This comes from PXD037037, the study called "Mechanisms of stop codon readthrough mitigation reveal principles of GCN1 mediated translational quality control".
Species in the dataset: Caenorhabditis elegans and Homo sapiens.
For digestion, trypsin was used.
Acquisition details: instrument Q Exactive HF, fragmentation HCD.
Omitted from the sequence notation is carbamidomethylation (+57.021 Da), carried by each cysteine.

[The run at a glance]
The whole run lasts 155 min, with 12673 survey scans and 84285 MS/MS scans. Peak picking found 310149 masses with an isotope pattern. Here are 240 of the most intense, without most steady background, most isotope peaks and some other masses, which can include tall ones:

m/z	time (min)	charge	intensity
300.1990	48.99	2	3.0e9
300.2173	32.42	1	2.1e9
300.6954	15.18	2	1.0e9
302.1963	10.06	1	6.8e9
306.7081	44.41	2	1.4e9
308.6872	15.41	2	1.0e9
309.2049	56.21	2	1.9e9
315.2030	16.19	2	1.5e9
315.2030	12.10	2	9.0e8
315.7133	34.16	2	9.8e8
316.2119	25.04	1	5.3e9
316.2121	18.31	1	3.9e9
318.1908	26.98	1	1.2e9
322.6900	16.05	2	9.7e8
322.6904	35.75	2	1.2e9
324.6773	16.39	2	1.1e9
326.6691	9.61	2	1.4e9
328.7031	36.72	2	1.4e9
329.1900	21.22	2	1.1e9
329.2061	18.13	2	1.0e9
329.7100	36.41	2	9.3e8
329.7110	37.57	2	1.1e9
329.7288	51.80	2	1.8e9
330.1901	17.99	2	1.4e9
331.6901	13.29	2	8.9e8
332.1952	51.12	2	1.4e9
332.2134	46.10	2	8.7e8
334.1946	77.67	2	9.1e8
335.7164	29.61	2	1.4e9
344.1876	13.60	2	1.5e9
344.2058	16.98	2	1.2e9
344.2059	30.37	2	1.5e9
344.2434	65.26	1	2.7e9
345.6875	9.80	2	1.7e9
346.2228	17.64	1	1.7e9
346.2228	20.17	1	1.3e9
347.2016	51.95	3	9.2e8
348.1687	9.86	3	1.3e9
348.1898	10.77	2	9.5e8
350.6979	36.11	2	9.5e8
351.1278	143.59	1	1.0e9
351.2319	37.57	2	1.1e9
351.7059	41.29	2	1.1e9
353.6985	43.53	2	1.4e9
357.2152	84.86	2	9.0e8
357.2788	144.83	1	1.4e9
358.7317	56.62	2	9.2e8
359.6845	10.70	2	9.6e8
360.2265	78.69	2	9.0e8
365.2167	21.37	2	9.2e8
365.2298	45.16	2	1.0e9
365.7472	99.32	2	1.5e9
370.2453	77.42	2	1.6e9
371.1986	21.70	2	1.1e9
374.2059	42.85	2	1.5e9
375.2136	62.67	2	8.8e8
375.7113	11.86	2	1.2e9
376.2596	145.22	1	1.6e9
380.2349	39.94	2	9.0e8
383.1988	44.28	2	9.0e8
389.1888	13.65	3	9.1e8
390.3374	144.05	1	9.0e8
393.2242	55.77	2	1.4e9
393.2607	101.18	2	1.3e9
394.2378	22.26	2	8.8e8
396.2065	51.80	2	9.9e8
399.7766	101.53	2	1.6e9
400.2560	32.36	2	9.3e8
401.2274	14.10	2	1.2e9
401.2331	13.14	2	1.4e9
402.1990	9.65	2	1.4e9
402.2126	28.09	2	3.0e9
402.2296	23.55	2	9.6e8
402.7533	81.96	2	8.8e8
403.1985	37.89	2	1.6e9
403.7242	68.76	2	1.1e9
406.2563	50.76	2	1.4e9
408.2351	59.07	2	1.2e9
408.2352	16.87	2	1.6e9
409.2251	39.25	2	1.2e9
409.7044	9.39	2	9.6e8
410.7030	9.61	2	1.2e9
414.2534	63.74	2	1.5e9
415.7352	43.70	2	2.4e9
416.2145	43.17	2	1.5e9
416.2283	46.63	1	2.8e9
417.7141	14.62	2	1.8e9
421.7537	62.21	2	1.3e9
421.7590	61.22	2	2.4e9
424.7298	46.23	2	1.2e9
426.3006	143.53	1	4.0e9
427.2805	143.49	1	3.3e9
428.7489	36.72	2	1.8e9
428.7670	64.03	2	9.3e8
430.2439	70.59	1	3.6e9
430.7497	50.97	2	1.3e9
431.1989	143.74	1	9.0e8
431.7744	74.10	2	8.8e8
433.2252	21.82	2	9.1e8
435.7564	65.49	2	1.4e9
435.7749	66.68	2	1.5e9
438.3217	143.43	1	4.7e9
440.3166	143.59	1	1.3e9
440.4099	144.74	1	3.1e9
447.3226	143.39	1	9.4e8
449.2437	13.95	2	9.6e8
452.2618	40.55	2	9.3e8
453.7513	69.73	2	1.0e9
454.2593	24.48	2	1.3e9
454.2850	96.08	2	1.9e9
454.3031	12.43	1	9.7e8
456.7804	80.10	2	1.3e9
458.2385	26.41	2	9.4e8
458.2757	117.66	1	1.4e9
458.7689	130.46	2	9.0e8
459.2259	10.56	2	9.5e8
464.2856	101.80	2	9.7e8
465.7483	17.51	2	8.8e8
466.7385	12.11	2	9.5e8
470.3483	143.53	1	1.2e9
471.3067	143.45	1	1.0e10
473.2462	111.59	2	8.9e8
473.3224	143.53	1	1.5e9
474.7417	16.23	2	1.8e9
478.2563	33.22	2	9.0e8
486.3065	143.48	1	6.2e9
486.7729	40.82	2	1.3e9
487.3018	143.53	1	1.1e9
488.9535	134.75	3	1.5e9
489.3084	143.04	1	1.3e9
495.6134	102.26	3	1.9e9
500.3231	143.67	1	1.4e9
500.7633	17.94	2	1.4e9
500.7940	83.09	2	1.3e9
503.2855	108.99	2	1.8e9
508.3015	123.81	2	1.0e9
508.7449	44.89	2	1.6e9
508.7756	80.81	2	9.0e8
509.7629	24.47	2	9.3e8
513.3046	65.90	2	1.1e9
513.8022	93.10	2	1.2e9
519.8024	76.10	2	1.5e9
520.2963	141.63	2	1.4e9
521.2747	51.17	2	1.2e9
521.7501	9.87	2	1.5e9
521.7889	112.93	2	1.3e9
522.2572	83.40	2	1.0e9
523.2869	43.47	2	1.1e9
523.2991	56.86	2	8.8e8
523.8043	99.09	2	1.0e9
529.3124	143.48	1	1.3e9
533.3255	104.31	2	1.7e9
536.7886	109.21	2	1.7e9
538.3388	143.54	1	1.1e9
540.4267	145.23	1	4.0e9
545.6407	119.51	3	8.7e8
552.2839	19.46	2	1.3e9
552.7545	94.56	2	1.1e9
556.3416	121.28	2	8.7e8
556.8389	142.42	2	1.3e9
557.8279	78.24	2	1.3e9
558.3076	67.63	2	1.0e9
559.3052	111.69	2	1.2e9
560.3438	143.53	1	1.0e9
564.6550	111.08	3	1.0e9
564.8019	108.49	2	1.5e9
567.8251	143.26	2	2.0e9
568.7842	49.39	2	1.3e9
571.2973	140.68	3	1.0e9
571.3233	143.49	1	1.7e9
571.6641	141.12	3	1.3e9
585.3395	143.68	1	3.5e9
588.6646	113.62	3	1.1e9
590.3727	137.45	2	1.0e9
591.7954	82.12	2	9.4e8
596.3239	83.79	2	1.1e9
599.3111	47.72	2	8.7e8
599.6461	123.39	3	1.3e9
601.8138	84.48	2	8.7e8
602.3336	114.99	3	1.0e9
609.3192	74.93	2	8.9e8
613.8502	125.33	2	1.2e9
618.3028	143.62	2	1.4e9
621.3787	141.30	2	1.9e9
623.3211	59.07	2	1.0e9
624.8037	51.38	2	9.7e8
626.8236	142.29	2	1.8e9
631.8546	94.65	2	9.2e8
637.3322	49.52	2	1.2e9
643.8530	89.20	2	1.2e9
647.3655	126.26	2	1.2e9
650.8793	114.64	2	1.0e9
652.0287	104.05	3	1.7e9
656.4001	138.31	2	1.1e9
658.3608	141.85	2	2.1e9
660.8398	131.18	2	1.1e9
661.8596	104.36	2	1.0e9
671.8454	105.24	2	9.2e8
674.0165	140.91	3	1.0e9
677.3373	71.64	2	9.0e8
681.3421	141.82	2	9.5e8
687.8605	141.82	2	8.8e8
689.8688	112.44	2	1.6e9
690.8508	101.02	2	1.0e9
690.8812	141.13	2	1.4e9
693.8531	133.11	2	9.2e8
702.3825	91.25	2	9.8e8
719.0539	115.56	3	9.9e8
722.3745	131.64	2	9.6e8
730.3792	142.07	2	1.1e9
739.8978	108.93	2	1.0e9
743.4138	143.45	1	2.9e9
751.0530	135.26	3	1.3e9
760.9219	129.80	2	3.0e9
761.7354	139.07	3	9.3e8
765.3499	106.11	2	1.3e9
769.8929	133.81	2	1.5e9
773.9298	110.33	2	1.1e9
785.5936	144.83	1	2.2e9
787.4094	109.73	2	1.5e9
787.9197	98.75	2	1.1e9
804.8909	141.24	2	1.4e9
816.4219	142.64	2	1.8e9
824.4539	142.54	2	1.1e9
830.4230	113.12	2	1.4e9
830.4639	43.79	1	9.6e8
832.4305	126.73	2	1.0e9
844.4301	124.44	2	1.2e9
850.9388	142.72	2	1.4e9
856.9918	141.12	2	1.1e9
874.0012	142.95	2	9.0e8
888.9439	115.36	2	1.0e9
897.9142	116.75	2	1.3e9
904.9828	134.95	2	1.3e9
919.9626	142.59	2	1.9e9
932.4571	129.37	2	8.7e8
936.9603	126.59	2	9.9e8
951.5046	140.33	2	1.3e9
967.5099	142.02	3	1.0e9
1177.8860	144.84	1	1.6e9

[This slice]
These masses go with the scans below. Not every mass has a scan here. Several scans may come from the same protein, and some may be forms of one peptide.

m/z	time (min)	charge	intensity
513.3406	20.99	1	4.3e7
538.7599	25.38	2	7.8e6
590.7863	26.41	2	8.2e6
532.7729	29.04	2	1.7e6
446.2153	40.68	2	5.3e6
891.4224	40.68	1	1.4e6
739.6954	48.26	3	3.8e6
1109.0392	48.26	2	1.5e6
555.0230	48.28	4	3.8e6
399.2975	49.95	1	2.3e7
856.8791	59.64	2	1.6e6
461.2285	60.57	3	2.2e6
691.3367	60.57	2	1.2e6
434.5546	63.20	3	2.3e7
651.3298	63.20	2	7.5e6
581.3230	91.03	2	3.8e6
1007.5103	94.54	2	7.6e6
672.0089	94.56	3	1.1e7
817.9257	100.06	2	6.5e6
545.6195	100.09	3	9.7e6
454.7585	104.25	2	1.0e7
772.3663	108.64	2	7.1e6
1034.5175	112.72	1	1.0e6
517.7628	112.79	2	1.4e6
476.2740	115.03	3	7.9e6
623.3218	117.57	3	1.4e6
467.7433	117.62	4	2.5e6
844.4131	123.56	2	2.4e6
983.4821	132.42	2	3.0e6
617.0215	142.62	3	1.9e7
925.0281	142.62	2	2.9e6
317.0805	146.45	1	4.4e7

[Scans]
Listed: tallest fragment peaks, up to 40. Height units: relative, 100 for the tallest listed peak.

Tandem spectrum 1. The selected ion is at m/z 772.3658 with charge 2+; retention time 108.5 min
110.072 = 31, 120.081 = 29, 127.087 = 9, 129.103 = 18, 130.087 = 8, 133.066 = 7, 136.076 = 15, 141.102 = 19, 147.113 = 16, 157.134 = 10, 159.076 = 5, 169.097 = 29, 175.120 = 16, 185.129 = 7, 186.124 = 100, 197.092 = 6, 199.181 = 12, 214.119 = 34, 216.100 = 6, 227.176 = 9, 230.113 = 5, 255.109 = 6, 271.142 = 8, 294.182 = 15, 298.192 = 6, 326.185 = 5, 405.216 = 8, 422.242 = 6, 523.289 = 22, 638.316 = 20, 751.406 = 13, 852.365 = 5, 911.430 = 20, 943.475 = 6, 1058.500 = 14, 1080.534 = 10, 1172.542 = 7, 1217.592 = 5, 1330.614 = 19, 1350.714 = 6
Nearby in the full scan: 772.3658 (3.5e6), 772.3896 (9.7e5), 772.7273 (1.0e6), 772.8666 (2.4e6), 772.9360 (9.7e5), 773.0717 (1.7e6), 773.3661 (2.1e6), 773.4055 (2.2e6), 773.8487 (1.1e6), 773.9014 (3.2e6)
Proposed sequence: NVGTNFCIDTQFK
Confidence in the match: almost certain
From: Putative polypeptide N-acetylgalactosaminyltransferase 10 (gly-10, O45947)
Marked peaks:
mz,ion
120.081,imm(F)
129.103,y1-H2O
130.087,y1-NH3
147.113,y1
159.076,GT internal
186.124,a2
197.092,b2-NH3
214.119,b2
216.100,TN internal
230.113,TQ internal
271.142,b3
294.182,y2
405.216,y3-NH3
422.242,y3
523.289,y4
638.316,y5
751.406,y6
911.430,y7
1058.500,y8
1172.542,y9
1330.614,y11

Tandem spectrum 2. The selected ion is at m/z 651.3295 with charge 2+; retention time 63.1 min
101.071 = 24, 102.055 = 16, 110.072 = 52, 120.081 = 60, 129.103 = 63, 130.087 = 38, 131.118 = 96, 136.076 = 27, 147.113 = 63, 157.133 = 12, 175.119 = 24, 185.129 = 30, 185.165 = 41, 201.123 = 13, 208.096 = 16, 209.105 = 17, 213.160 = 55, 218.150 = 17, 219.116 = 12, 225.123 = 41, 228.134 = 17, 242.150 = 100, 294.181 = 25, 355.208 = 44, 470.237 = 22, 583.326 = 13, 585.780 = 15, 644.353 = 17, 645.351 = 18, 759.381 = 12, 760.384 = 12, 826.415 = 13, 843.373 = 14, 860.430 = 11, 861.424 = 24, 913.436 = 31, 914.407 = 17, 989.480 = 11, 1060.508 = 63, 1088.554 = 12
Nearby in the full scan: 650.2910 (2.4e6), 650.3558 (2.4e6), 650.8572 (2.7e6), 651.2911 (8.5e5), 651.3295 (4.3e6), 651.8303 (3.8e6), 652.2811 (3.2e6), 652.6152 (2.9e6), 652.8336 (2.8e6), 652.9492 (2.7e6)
Proposed sequence: LQFSNELDHAK
Confidence in the match: almost certain
From: Myosin-2 (myo-2, P12845)
Marked peaks:
mz,ion
101.071,imm(Q)
102.055,imm(E)
110.072,imm(H)
120.081,imm(F)
129.103,y1-H2O
130.087,y1-NH3
147.113,y1
201.123,y2-NH3
209.105,HA internal
218.150,y2
225.123,b2-NH3
242.150,b2
355.208,y3
470.237,y4
583.326,y5
585.780,y10-H2O++
826.415,y7
913.436,y8
1060.508,y9

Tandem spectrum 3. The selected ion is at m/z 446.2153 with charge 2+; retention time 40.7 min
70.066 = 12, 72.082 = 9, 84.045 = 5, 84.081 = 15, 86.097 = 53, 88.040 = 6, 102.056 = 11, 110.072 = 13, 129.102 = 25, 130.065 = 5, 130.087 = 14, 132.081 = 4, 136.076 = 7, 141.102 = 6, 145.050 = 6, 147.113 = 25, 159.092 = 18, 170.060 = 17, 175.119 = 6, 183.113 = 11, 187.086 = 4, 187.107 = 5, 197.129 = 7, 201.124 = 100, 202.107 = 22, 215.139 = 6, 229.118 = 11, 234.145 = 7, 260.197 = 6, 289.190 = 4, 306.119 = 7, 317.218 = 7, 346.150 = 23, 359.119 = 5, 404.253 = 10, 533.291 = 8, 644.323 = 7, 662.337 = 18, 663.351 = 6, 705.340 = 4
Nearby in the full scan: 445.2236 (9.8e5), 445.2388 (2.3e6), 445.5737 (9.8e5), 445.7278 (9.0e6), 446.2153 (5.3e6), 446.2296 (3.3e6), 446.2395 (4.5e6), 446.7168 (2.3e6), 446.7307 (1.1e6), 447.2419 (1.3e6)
Proposed sequence: WNDELSK
Confidence in the match: highly likely
From: ABC transporter domain-containing protein (abcf-3, Q20306)
Marked peaks:
mz,ion
84.045,imm(E-H2O)
84.081,imm(K-NH3)
86.097,imm(L/I)
88.040,imm(D)
102.056,imm(E)
129.102,y1-H2O
130.087,y1-NH3
147.113,y1
159.092,imm(W)
234.145,y2
359.119,NDE internal
705.340,y6

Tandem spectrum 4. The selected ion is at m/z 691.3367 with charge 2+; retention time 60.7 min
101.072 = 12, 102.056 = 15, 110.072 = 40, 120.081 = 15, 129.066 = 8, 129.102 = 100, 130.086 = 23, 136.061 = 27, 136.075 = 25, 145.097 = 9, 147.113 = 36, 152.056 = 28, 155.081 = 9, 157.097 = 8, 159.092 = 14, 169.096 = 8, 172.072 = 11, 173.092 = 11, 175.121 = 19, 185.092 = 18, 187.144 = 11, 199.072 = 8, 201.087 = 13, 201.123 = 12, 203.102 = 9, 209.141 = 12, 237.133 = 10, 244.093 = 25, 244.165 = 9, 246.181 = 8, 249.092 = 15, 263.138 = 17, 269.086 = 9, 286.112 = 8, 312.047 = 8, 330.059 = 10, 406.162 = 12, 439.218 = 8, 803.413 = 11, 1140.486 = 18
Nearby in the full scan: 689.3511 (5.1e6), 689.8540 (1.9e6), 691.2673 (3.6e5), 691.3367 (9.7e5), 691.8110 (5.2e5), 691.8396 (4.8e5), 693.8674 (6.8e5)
Proposed sequence: IKWEDEAAYEK
Confidence in the match: highly likely
From: Putative polypeptide N-acetylgalactosaminyltransferase 10 (gly-10, O45947)
Marked peaks:
mz,ion
102.056,imm(E)
129.102,y1-H2O
130.086,y1-NH3
136.075,imm(Y)
147.113,y1
159.092,imm(W)
439.218,y3
1140.486,y9

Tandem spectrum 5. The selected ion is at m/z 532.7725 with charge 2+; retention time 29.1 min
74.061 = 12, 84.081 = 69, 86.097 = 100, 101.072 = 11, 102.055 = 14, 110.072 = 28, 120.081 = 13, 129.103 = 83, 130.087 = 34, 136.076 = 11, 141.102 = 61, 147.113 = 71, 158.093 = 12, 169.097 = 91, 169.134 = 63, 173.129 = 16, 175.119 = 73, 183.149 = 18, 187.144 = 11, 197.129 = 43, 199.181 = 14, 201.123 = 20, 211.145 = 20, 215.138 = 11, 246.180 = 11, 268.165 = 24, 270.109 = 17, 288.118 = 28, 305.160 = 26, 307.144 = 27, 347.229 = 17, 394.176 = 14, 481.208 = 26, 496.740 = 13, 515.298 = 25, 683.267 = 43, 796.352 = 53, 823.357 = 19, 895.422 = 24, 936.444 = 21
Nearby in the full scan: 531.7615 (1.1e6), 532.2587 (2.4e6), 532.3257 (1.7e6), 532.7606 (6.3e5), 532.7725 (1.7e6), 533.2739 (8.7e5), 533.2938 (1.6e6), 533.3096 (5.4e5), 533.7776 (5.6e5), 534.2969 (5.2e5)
Proposed sequence: KLEEENFR
Confidence in the match: highly likely
From: Myosin-2 (myo-2, P12845)
Marked peaks:
mz,ion
84.081,imm(K-NH3)
86.097,imm(L/I)
102.055,imm(E)
120.081,imm(F)
158.093,y1-NH3
175.119,y1
305.160,y2-NH3
823.357,y6
936.444,y7

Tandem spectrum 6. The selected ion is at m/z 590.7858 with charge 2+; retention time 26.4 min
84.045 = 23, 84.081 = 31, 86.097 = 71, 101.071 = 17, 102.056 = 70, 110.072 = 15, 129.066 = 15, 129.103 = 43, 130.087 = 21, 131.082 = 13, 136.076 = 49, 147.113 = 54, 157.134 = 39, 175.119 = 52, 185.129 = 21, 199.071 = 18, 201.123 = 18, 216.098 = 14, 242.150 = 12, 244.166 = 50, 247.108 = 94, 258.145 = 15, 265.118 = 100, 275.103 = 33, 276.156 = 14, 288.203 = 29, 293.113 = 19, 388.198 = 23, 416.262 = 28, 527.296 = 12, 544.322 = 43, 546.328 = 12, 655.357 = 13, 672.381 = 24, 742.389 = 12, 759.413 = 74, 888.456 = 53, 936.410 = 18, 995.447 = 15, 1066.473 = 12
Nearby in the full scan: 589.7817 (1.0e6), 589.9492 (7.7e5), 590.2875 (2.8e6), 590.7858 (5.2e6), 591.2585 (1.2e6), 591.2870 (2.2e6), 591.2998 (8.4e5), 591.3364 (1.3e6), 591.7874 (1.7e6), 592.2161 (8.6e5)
Proposed sequence: EYESQQQLR
Confidence in the match: almost certain
From: ABC transporter domain-containing protein (abcf-3, Q20306)
Marked peaks:
mz,ion
84.045,imm(E-H2O)
86.097,imm(L/I)
101.071,imm(Q)
102.056,a1
136.076,imm(Y)
175.119,y1
216.098,SQ internal
242.150,QL internal
265.118,a2
275.103,b2-H2O
288.203,y2
293.113,b2
416.262,y3
527.296,y4-NH3
544.322,y4
655.357,y5-NH3
672.381,y5
742.389,y6-NH3
759.413,y6
888.456,y7

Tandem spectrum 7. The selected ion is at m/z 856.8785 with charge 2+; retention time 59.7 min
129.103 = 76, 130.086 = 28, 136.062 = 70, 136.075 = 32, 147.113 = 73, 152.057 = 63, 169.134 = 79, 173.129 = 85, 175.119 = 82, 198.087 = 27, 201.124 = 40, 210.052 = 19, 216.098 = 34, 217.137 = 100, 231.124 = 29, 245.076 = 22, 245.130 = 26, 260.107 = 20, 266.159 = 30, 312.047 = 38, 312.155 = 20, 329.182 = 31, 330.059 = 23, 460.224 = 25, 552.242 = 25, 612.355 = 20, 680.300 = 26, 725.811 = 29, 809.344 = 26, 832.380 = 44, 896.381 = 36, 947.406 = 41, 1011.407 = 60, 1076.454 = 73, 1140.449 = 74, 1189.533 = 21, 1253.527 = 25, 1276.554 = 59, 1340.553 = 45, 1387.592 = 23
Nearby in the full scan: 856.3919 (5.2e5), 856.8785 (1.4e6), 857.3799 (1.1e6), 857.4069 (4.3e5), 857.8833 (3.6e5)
Proposed sequence: LMQSLEDSEQTM(+15.99)ER
Confidence in the match: almost certain
From: Myosin-2 (myo-2, P12845)
Marked peaks:
mz,ion
175.119,y1
217.137,a2
245.130,b2
329.182,QSL internal
460.224,b4
552.242,y4
680.300,y5
725.811,y12-H2O++
809.344,y6
832.380,y7-CH4SO
896.381,y7
947.406,y8-CH4SO
1011.407,y8
1140.449,y9
1189.533,y10-CH4SO
1253.527,y10
1276.554,y11-CH4SO
1340.553,y11

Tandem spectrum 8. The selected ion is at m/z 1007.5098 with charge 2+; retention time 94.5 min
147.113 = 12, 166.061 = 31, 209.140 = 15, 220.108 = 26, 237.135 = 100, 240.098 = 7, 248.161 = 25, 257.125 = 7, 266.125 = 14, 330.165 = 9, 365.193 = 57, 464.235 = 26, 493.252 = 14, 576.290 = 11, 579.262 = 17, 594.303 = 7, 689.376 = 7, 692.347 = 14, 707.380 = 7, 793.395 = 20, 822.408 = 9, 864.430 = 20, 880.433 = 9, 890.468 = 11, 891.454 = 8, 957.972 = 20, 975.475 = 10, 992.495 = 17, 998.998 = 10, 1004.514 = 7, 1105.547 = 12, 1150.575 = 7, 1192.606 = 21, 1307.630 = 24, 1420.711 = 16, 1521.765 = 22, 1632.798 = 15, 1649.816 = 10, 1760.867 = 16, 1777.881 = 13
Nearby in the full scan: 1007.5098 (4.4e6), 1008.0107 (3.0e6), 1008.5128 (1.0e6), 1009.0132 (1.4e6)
Proposed sequence: VHQQTIDSIQATLDSETK
Confidence in the match: almost certain
From: Myosin-2 (myo-2, P12845)
Marked peaks:
mz,ion
147.113,y1
209.140,a2
237.135,b2
248.161,y2
257.125,QQ internal
266.125,HQ internal
330.165,TID internal
365.193,b3
464.235,y4
493.252,b4
576.290,b5-H2O
579.262,y5
594.303,b5
689.376,b6-H2O
692.347,y6
707.380,b6
793.395,y7
822.408,b7
864.430,y8
880.433,y16-H2O++
957.972,y17++
992.495,y9
998.998,p-NH3++
1004.514,b9-H2O
1150.575,b10
1192.606,y11
1307.630,y12
1420.711,y13
1521.765,y14
1632.798,y15-NH3
1649.816,y15
1760.867,y16-NH3
1777.881,y16

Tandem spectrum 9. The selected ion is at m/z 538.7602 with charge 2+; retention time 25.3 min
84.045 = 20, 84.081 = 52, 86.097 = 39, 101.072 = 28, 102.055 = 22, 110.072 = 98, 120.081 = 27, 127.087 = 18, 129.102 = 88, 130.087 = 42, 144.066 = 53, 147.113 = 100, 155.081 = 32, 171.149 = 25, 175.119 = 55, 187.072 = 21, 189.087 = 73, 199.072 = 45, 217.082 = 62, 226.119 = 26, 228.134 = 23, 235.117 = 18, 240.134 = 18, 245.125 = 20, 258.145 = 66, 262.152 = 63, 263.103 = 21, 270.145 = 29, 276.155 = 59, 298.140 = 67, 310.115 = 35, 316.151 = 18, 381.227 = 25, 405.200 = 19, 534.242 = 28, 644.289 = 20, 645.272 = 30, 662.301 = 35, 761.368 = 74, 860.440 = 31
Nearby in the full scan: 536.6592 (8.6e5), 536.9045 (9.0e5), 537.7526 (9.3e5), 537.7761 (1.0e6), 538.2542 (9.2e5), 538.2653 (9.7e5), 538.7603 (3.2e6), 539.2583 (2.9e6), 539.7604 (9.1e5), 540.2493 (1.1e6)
Proposed sequence: DTVVQEEEK
Confidence in the match: almost certain
From: Myosin-2 (myo-2, P12845)
Marked peaks:
mz,ion
84.045,imm(E-H2O)
84.081,imm(K-NH3)
101.072,imm(Q)
102.055,imm(E)
129.102,y1-H2O
130.087,y1-NH3
147.113,y1
189.087,a2
199.072,b2-H2O
217.082,b2
228.134,VQ internal
258.145,y2-H2O
276.155,y2
298.140,b3-H2O
316.151,b3
405.200,y3
534.242,y4
644.289,y5-H2O
645.272,y5-NH3
662.301,y5
761.368,y6
860.440,y7

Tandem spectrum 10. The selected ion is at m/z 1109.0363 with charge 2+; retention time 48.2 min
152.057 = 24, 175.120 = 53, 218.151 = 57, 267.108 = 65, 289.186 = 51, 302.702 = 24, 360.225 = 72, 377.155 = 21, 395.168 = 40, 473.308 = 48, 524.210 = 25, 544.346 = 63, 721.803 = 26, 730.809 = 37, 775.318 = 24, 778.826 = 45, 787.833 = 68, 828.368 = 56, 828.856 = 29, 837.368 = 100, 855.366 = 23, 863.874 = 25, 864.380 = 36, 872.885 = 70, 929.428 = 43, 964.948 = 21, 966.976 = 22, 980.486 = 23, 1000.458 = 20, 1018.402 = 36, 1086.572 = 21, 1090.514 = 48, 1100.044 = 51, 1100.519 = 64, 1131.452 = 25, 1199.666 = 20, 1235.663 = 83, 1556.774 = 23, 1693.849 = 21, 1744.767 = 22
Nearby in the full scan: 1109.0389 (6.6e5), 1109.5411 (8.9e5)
Proposed sequence: EHQEHNNELNSQNVALAAAK
Confidence in the match: almost certain
From: Myosin-2 (myo-2, P12845)
Marked peaks:
mz,ion
218.151,y2
267.108,b2
289.186,y3
360.225,y4
377.155,b3-H2O
395.168,b3
473.308,y5
524.210,b4
544.346,y6
721.803,b12-H2O++
730.809,b12++
775.318,b6
778.826,b13-H2O++
787.833,b13++
828.368,b14-H2O++
828.856,b14-NH3++
837.368,b14++
863.874,b15-H2O++
864.380,b15-NH3++
872.885,b15++
929.428,b16++
964.948,b17++
966.976,y18-H2O++
1000.458,b18++
1018.402,b8
1100.044,p-H2O++
1100.519,p-NH3++
1199.666,y12
1693.849,y16
1744.767,b15

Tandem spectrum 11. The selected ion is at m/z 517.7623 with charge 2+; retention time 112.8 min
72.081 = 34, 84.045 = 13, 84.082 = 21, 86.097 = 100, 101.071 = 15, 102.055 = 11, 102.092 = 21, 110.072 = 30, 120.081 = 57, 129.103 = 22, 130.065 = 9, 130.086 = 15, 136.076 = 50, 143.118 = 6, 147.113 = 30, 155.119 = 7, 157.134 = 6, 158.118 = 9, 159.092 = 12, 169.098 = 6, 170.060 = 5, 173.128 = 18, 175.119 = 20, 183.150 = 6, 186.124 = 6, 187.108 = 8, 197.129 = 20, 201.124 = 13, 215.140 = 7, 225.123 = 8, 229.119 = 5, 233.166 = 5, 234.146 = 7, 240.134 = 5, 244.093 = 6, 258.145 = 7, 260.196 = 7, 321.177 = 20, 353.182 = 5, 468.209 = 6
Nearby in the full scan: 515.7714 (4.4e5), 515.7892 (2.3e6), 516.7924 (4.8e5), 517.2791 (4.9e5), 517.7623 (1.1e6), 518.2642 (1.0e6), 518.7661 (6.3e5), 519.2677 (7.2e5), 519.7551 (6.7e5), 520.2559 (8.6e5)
Proposed sequence: (-17.03)-QLQDFVSSK
Confidence in the match: almost certain
From: Myosin-2 (myo-2, P12845)
Marked peaks:
mz,ion
72.081,imm(V)
84.045,a1
84.082,imm(K-NH3)
86.097,imm(L/I)
101.071,imm(Q)
120.081,imm(F)
129.103,y1-H2O
130.086,y1-NH3
147.113,y1
169.098,VS-H2O internal
187.108,VS internal
197.129,a2
225.123,b2
234.146,y2
244.093,QD internal
321.177,y3
353.182,b3
468.209,b4

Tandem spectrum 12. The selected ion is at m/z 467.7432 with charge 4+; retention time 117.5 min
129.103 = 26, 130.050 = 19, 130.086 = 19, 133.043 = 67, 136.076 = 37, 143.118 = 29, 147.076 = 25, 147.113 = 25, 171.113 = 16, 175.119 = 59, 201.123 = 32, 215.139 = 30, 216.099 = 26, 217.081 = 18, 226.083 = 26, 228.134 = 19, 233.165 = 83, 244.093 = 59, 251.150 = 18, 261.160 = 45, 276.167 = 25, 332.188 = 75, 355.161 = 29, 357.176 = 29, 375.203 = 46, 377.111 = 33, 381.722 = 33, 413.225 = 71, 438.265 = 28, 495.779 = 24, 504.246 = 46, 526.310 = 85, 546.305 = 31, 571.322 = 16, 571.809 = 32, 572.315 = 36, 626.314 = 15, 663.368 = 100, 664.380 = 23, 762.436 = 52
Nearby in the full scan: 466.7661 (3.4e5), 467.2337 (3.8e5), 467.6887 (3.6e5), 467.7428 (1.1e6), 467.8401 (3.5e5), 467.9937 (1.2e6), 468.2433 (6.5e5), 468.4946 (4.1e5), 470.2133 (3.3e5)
Proposed sequence: FLNEICTDIVHLHTR
Confidence in the match: almost certain
From: ABC transporter domain-containing protein (abcf-3, Q20306)
Marked peaks:
mz,ion
133.043,imm(C(cam))
175.119,y1
216.099,NE-CO internal
217.081,TD internal
226.083,NE-H2O internal
228.134,LN internal
233.165,a2
244.093,NE internal
251.150,HL internal
261.160,b2
276.167,y2
332.188,y5++
357.176,LNE internal
375.203,b3
377.111,CTD internal
381.722,y6++
413.225,y3
438.265,y7++
495.779,y8++
504.246,b4
526.310,y4
546.305,y9++
626.314,y10++
663.368,y5
762.436,y6

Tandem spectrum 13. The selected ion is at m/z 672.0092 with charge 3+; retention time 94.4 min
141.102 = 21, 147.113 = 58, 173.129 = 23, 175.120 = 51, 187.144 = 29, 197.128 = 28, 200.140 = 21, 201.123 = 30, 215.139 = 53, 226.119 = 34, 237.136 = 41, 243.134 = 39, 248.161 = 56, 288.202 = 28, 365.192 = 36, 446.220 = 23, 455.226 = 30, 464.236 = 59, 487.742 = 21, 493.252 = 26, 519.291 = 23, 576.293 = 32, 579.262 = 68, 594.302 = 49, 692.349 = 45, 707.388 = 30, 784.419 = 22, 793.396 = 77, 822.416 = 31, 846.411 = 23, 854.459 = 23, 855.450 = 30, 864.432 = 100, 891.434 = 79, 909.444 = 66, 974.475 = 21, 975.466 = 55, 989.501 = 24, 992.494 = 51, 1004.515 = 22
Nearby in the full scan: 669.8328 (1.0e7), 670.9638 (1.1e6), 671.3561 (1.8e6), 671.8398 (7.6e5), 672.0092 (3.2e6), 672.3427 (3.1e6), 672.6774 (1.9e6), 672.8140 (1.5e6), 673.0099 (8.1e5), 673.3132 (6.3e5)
The same neutral mass as scan 8, at another charge and at about the same time. The peaks in common include scan 8's y1, y2, y4, y5, y6, y7, y8 and y9.
Proposed sequence: VHQQTIDSIQATLDSETK
Confidence in the match: almost certain
From: Myosin-2 (myo-2, P12845)
Marked peaks:
mz,ion
147.113,y1
173.129,SI-CO internal
187.144,TI-CO internal
197.128,TI-H2O internal
201.123,SI internal
215.139,TI internal
237.136,b2
248.161,y2
365.192,b3
446.220,y4-H2O
455.226,b8++
464.236,y4
487.742,y9-H2O++
493.252,b4
576.293,b5-H2O
579.262,y5
594.302,b5
692.349,y6
707.388,b6
793.396,y7
822.416,b7
864.432,y8
891.434,b8-H2O
909.444,b8
974.475,y9-H2O
975.466,y9-NH3
992.494,y9
1004.515,b9-H2O

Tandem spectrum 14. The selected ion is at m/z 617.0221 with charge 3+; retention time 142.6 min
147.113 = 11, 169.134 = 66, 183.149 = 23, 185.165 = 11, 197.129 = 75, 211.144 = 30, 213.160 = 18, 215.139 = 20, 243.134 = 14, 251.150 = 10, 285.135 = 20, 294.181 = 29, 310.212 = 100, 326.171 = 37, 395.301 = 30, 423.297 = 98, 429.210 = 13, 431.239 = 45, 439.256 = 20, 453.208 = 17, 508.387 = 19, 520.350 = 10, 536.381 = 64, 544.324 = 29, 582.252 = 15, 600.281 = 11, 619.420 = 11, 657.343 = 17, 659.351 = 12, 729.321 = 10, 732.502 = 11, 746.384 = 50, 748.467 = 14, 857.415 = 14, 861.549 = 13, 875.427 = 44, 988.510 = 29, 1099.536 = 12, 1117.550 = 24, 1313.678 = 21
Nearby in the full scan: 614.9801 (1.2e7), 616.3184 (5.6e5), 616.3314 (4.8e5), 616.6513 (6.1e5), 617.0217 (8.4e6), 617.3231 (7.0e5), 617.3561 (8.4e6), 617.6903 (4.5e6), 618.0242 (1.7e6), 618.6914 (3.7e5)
Proposed sequence: LPVLLPVELESDIHFK
Confidence in the match: almost certain
From: ABC transporter domain-containing protein (abcf-3, Q20306)
Marked peaks:
mz,ion
147.113,y1
169.134,PV-CO internal
183.149,a2
185.165,VL-CO internal
197.129,PV internal
211.144,b2
213.160,VL internal
215.139,EL-CO internal
243.134,EL internal
251.150,IH internal
285.135,HF internal
294.181,y2
310.212,b3
326.171,PVE internal
395.301,a4
423.297,b4
429.210,y7-H2O++
431.239,y3
439.256,LPVE internal
453.208,SDIH internal
508.387,a5
520.350,PVLLP internal
536.381,b5
544.324,y4
619.420,PVLLPV internal
657.343,y11++
659.351,y5
732.502,b7
746.384,y6
857.415,y7-H2O
861.549,b8
875.427,y7
988.510,y8
1099.536,y9-H2O
1117.550,y9
1313.678,y11

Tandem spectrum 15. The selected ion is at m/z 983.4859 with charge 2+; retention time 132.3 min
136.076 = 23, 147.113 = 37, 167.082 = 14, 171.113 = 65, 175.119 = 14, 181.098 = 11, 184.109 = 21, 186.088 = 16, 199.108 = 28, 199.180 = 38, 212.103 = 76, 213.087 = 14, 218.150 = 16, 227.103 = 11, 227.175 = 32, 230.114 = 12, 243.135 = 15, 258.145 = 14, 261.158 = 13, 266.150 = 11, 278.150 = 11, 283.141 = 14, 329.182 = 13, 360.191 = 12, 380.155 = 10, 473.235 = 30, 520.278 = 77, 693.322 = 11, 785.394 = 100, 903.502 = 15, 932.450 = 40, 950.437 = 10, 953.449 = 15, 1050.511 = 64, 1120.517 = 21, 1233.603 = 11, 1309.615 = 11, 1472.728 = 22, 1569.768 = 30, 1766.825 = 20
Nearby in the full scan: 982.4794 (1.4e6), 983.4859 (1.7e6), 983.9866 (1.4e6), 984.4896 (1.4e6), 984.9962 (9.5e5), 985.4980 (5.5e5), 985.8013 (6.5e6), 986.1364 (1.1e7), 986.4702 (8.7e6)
Proposed sequence: ANPNPPAALGDEALDPFEK
Confidence in the match: highly likely
From: Putative polypeptide N-acetylgalactosaminyltransferase 10 (gly-10, O45947)
Marked peaks:
mz,ion
147.113,y1
186.088,b2
258.145,y2-H2O
266.150,PPA internal
283.141,b3
380.155,b4-NH3
520.278,y4
785.394,y15++
1120.517,y10
1233.603,y11
1472.728,y14
1569.768,y15

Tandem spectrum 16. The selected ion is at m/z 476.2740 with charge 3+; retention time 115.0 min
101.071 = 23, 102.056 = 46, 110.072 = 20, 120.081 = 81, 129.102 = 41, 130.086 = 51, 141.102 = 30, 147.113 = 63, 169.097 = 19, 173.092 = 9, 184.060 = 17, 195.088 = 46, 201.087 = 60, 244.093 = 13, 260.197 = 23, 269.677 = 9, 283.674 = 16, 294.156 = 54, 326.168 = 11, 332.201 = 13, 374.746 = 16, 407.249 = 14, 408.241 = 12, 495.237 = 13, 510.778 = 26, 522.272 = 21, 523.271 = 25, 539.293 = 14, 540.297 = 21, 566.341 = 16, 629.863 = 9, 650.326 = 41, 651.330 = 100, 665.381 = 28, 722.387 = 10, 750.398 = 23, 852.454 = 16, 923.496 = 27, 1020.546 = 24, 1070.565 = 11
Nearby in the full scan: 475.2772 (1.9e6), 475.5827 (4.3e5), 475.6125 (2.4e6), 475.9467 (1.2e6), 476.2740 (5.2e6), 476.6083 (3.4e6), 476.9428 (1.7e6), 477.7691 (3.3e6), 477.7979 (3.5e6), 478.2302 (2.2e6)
Proposed sequence: PALRQPLEDFLK
Confidence in the match: almost certain
From: Putative polypeptide N-acetylgalactosaminyltransferase 10 (gly-10, O45947)
Marked peaks:
mz,ion
101.071,imm(Q)
102.056,imm(E)
120.081,imm(F)
129.102,y1-H2O
130.086,y1-NH3
141.102,a2
147.113,y1
169.097,b2
260.197,y2
283.674,b5++
326.168,y5++
332.201,b6++
510.778,b9++
566.341,b5
629.863,y10++
651.330,y5
665.381,y11++
1020.546,b9

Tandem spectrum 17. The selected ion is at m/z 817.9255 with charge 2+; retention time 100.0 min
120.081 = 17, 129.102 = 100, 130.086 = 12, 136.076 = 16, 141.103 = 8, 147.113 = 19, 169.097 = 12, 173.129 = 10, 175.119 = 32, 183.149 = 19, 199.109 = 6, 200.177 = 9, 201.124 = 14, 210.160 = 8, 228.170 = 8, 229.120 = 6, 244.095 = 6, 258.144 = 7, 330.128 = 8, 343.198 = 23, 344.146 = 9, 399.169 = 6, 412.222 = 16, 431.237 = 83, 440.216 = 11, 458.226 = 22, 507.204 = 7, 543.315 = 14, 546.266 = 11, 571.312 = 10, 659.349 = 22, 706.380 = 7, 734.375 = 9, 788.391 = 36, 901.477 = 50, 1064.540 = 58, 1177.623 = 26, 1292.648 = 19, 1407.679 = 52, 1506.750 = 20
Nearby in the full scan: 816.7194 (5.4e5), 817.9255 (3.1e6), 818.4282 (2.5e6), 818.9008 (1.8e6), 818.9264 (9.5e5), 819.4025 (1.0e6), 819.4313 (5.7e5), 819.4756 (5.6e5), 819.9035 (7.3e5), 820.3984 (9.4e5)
Proposed sequence: KVDDLYLELDGAQR
Confidence in the match: almost certain
From: Myosin-2 (myo-2, P12845)
Marked peaks:
mz,ion
136.076,imm(Y)
175.119,y1
200.177,a2
201.124,DL-CO internal
210.160,b2-H2O
228.170,b2
229.120,DL internal
244.095,DGA internal
330.128,VDD internal
343.198,b3
344.146,DDL internal
431.237,y4
440.216,b4-H2O
458.226,b4
543.315,a5
546.266,y5
571.312,b5
659.349,y6
706.380,a6
734.375,b6
788.391,y7
901.477,y8
1064.540,y9
1177.623,y10
1292.648,y11
1407.679,y12
1506.750,y13

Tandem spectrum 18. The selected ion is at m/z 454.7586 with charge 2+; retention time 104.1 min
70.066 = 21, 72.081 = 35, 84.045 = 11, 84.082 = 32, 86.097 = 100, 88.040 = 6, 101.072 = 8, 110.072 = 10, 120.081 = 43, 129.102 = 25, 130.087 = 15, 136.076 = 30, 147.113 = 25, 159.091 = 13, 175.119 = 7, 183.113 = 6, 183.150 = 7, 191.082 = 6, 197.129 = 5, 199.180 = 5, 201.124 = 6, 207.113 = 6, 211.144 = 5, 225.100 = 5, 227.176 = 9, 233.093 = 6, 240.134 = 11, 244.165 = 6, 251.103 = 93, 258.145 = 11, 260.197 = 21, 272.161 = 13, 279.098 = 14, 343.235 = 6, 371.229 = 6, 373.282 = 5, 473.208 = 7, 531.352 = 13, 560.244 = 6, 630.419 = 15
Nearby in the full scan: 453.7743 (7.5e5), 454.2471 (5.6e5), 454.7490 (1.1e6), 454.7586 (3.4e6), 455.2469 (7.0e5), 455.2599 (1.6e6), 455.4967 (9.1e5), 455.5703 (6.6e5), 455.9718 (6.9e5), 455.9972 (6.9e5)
Proposed sequence: DYVSAILK
Confidence in the match: almost certain
From: ABC transporter domain-containing protein (abcf-3, Q20306)
Marked peaks:
mz,ion
72.081,imm(V)
84.082,imm(K-NH3)
86.097,imm(L/I)
88.040,a1
129.102,y1-H2O
130.087,y1-NH3
136.076,imm(Y)
147.113,y1
199.180,IL-CO internal
227.176,IL internal
240.134,VSA-H2O internal
251.103,a2
258.145,VSA internal
260.197,y2
272.161,SAI internal
279.098,b2
371.229,VSAI internal
373.282,y3
531.352,y5
630.419,y6

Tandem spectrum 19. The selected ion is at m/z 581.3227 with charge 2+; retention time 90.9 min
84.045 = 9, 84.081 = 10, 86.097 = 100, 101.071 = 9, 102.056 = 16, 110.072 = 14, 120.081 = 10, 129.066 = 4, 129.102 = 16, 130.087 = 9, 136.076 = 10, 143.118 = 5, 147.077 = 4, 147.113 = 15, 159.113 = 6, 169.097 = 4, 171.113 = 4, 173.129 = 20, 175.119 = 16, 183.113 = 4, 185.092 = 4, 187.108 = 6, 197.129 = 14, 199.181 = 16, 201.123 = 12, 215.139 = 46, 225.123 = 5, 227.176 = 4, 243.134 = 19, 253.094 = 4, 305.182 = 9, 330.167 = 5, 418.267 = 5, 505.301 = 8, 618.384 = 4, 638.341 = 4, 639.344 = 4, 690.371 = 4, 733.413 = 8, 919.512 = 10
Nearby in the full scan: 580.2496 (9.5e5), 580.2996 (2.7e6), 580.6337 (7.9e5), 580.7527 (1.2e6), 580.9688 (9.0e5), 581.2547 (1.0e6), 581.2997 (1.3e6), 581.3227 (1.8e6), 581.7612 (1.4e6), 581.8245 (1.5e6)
Proposed sequence: LESVDISIGTK
Confidence in the match: almost certain
From: ABC transporter domain-containing protein (abcf-3, Q20306)
Marked peaks:
mz,ion
84.045,imm(E-H2O)
84.081,imm(K-NH3)
86.097,imm(L/I)
102.056,imm(E)
129.102,y1-H2O
130.087,y1-NH3
143.118,IG-CO internal
147.113,y1
159.113,SV-CO internal
169.097,SV-H2O internal
171.113,IG internal
173.129,IS-CO internal
183.113,IS-H2O internal
187.108,SV internal
201.123,IS internal
215.139,a2
225.123,b2-H2O
243.134,b2
305.182,y3
330.167,b3
418.267,y4
505.301,y5
618.384,y6
639.344,b6-H2O
733.413,y7
919.512,y9

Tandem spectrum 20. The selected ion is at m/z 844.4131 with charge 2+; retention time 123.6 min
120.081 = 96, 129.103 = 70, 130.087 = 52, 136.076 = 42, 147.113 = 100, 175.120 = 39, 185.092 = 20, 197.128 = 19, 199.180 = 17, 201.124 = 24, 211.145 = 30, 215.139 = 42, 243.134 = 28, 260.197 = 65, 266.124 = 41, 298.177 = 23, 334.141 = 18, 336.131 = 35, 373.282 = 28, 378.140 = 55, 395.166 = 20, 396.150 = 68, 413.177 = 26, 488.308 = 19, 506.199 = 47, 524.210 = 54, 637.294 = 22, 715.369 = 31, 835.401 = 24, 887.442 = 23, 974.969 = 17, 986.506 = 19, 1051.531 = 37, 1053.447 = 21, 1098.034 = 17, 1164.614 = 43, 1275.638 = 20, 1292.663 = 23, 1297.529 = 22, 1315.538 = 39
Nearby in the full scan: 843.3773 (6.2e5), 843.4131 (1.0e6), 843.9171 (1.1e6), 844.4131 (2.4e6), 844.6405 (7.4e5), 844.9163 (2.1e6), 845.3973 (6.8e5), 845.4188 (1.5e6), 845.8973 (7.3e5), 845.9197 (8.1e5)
Proposed sequence: EEHQLTDEAFDILK
Confidence in the match: almost certain
From: Myosin-2 (myo-2, P12845)
Marked peaks:
mz,ion
120.081,imm(F)
129.103,y1-H2O
130.087,y1-NH3
147.113,y1
197.128,LT-H2O internal
215.139,LT internal
260.197,y2
266.124,HQ internal
334.141,AFD internal
373.282,y3
378.140,b3-H2O
395.166,EHQ internal
396.150,b3
488.308,y4
506.199,b4-H2O
524.210,b4
637.294,b5
715.369,y12++
835.401,p-H2O++
1051.531,y9
1053.447,b9
1164.614,y10
1275.638,y11-NH3
1292.663,y11
1297.529,b11-H2O
1315.538,b11

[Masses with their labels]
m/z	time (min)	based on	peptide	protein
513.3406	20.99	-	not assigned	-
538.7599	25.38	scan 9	DTVVQEEEK	myo-2
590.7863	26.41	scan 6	EYESQQQLR	abcf-3
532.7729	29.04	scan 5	KLEEENFR	myo-2
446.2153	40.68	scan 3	WNDELSK	abcf-3
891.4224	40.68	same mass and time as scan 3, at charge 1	WNDELSK	abcf-3
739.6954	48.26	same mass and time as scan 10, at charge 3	EHQEHNNELNSQNVALAAAK	myo-2
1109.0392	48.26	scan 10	EHQEHNNELNSQNVALAAAK	myo-2
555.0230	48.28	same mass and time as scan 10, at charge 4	EHQEHNNELNSQNVALAAAK	myo-2
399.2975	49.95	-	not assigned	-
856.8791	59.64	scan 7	LMQSLEDSEQTM(+15.99)ER	myo-2
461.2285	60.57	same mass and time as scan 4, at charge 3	IKWEDEAAYEK	gly-10
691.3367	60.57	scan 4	IKWEDEAAYEK	gly-10
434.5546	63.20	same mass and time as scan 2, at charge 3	LQFSNELDHAK	myo-2
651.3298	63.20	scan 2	LQFSNELDHAK	myo-2
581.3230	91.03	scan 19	LESVDISIGTK	abcf-3
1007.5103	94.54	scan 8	VHQQTIDSIQATLDSETK	myo-2
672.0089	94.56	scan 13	VHQQTIDSIQATLDSETK	myo-2
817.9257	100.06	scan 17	KVDDLYLELDGAQR	myo-2
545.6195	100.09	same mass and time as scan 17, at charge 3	KVDDLYLELDGAQR	myo-2
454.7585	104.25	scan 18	DYVSAILK	abcf-3
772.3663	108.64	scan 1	NVGTNFCIDTQFK	gly-10
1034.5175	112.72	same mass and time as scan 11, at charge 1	(-17.03)-QLQDFVSSK	myo-2
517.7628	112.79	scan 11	(-17.03)-QLQDFVSSK	myo-2
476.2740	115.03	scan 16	PALRQPLEDFLK	gly-10
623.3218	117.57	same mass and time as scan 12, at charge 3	FLNEICTDIVHLHTR	abcf-3
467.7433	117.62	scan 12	FLNEICTDIVHLHTR	abcf-3
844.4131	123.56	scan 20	EEHQLTDEAFDILK	myo-2
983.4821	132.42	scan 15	ANPNPPAALGDEALDPFEK	gly-10
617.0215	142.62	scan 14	LPVLLPVELESDIHFK	abcf-3
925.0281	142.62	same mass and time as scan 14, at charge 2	LPVLLPVELESDIHFK	abcf-3
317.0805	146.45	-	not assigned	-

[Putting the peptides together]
- Scans 1, 4, 15 and 16: 4 peptides of Putative polypeptide N-acetylgalactosaminyltransferase 10 (gly-10, O45947). These scans cover residues 117-135, 142-152, 264-275 and 542-554 of its 684 residues.
- Scans 2, 5, 7, 8, 9, 10, 11, 13, 17 and 20: 9 peptides of Myosin-2 (myo-2, P12845). These scans cover residues 331-344, 766-773, 877-885, 1043-1056, 1285-1293, 1322-1332, 1475-1488, 1605-1622 and 1724-1743 of its 1947 residues.
- Scans 3, 6, 12, 14, 18 and 19: 6 peptides of ABC transporter domain-containing protein (abcf-3, Q20306). These scans cover residues 24-31, 181-191, 289-295, 391-405, 431-439 and 469-484 of its 712 residues.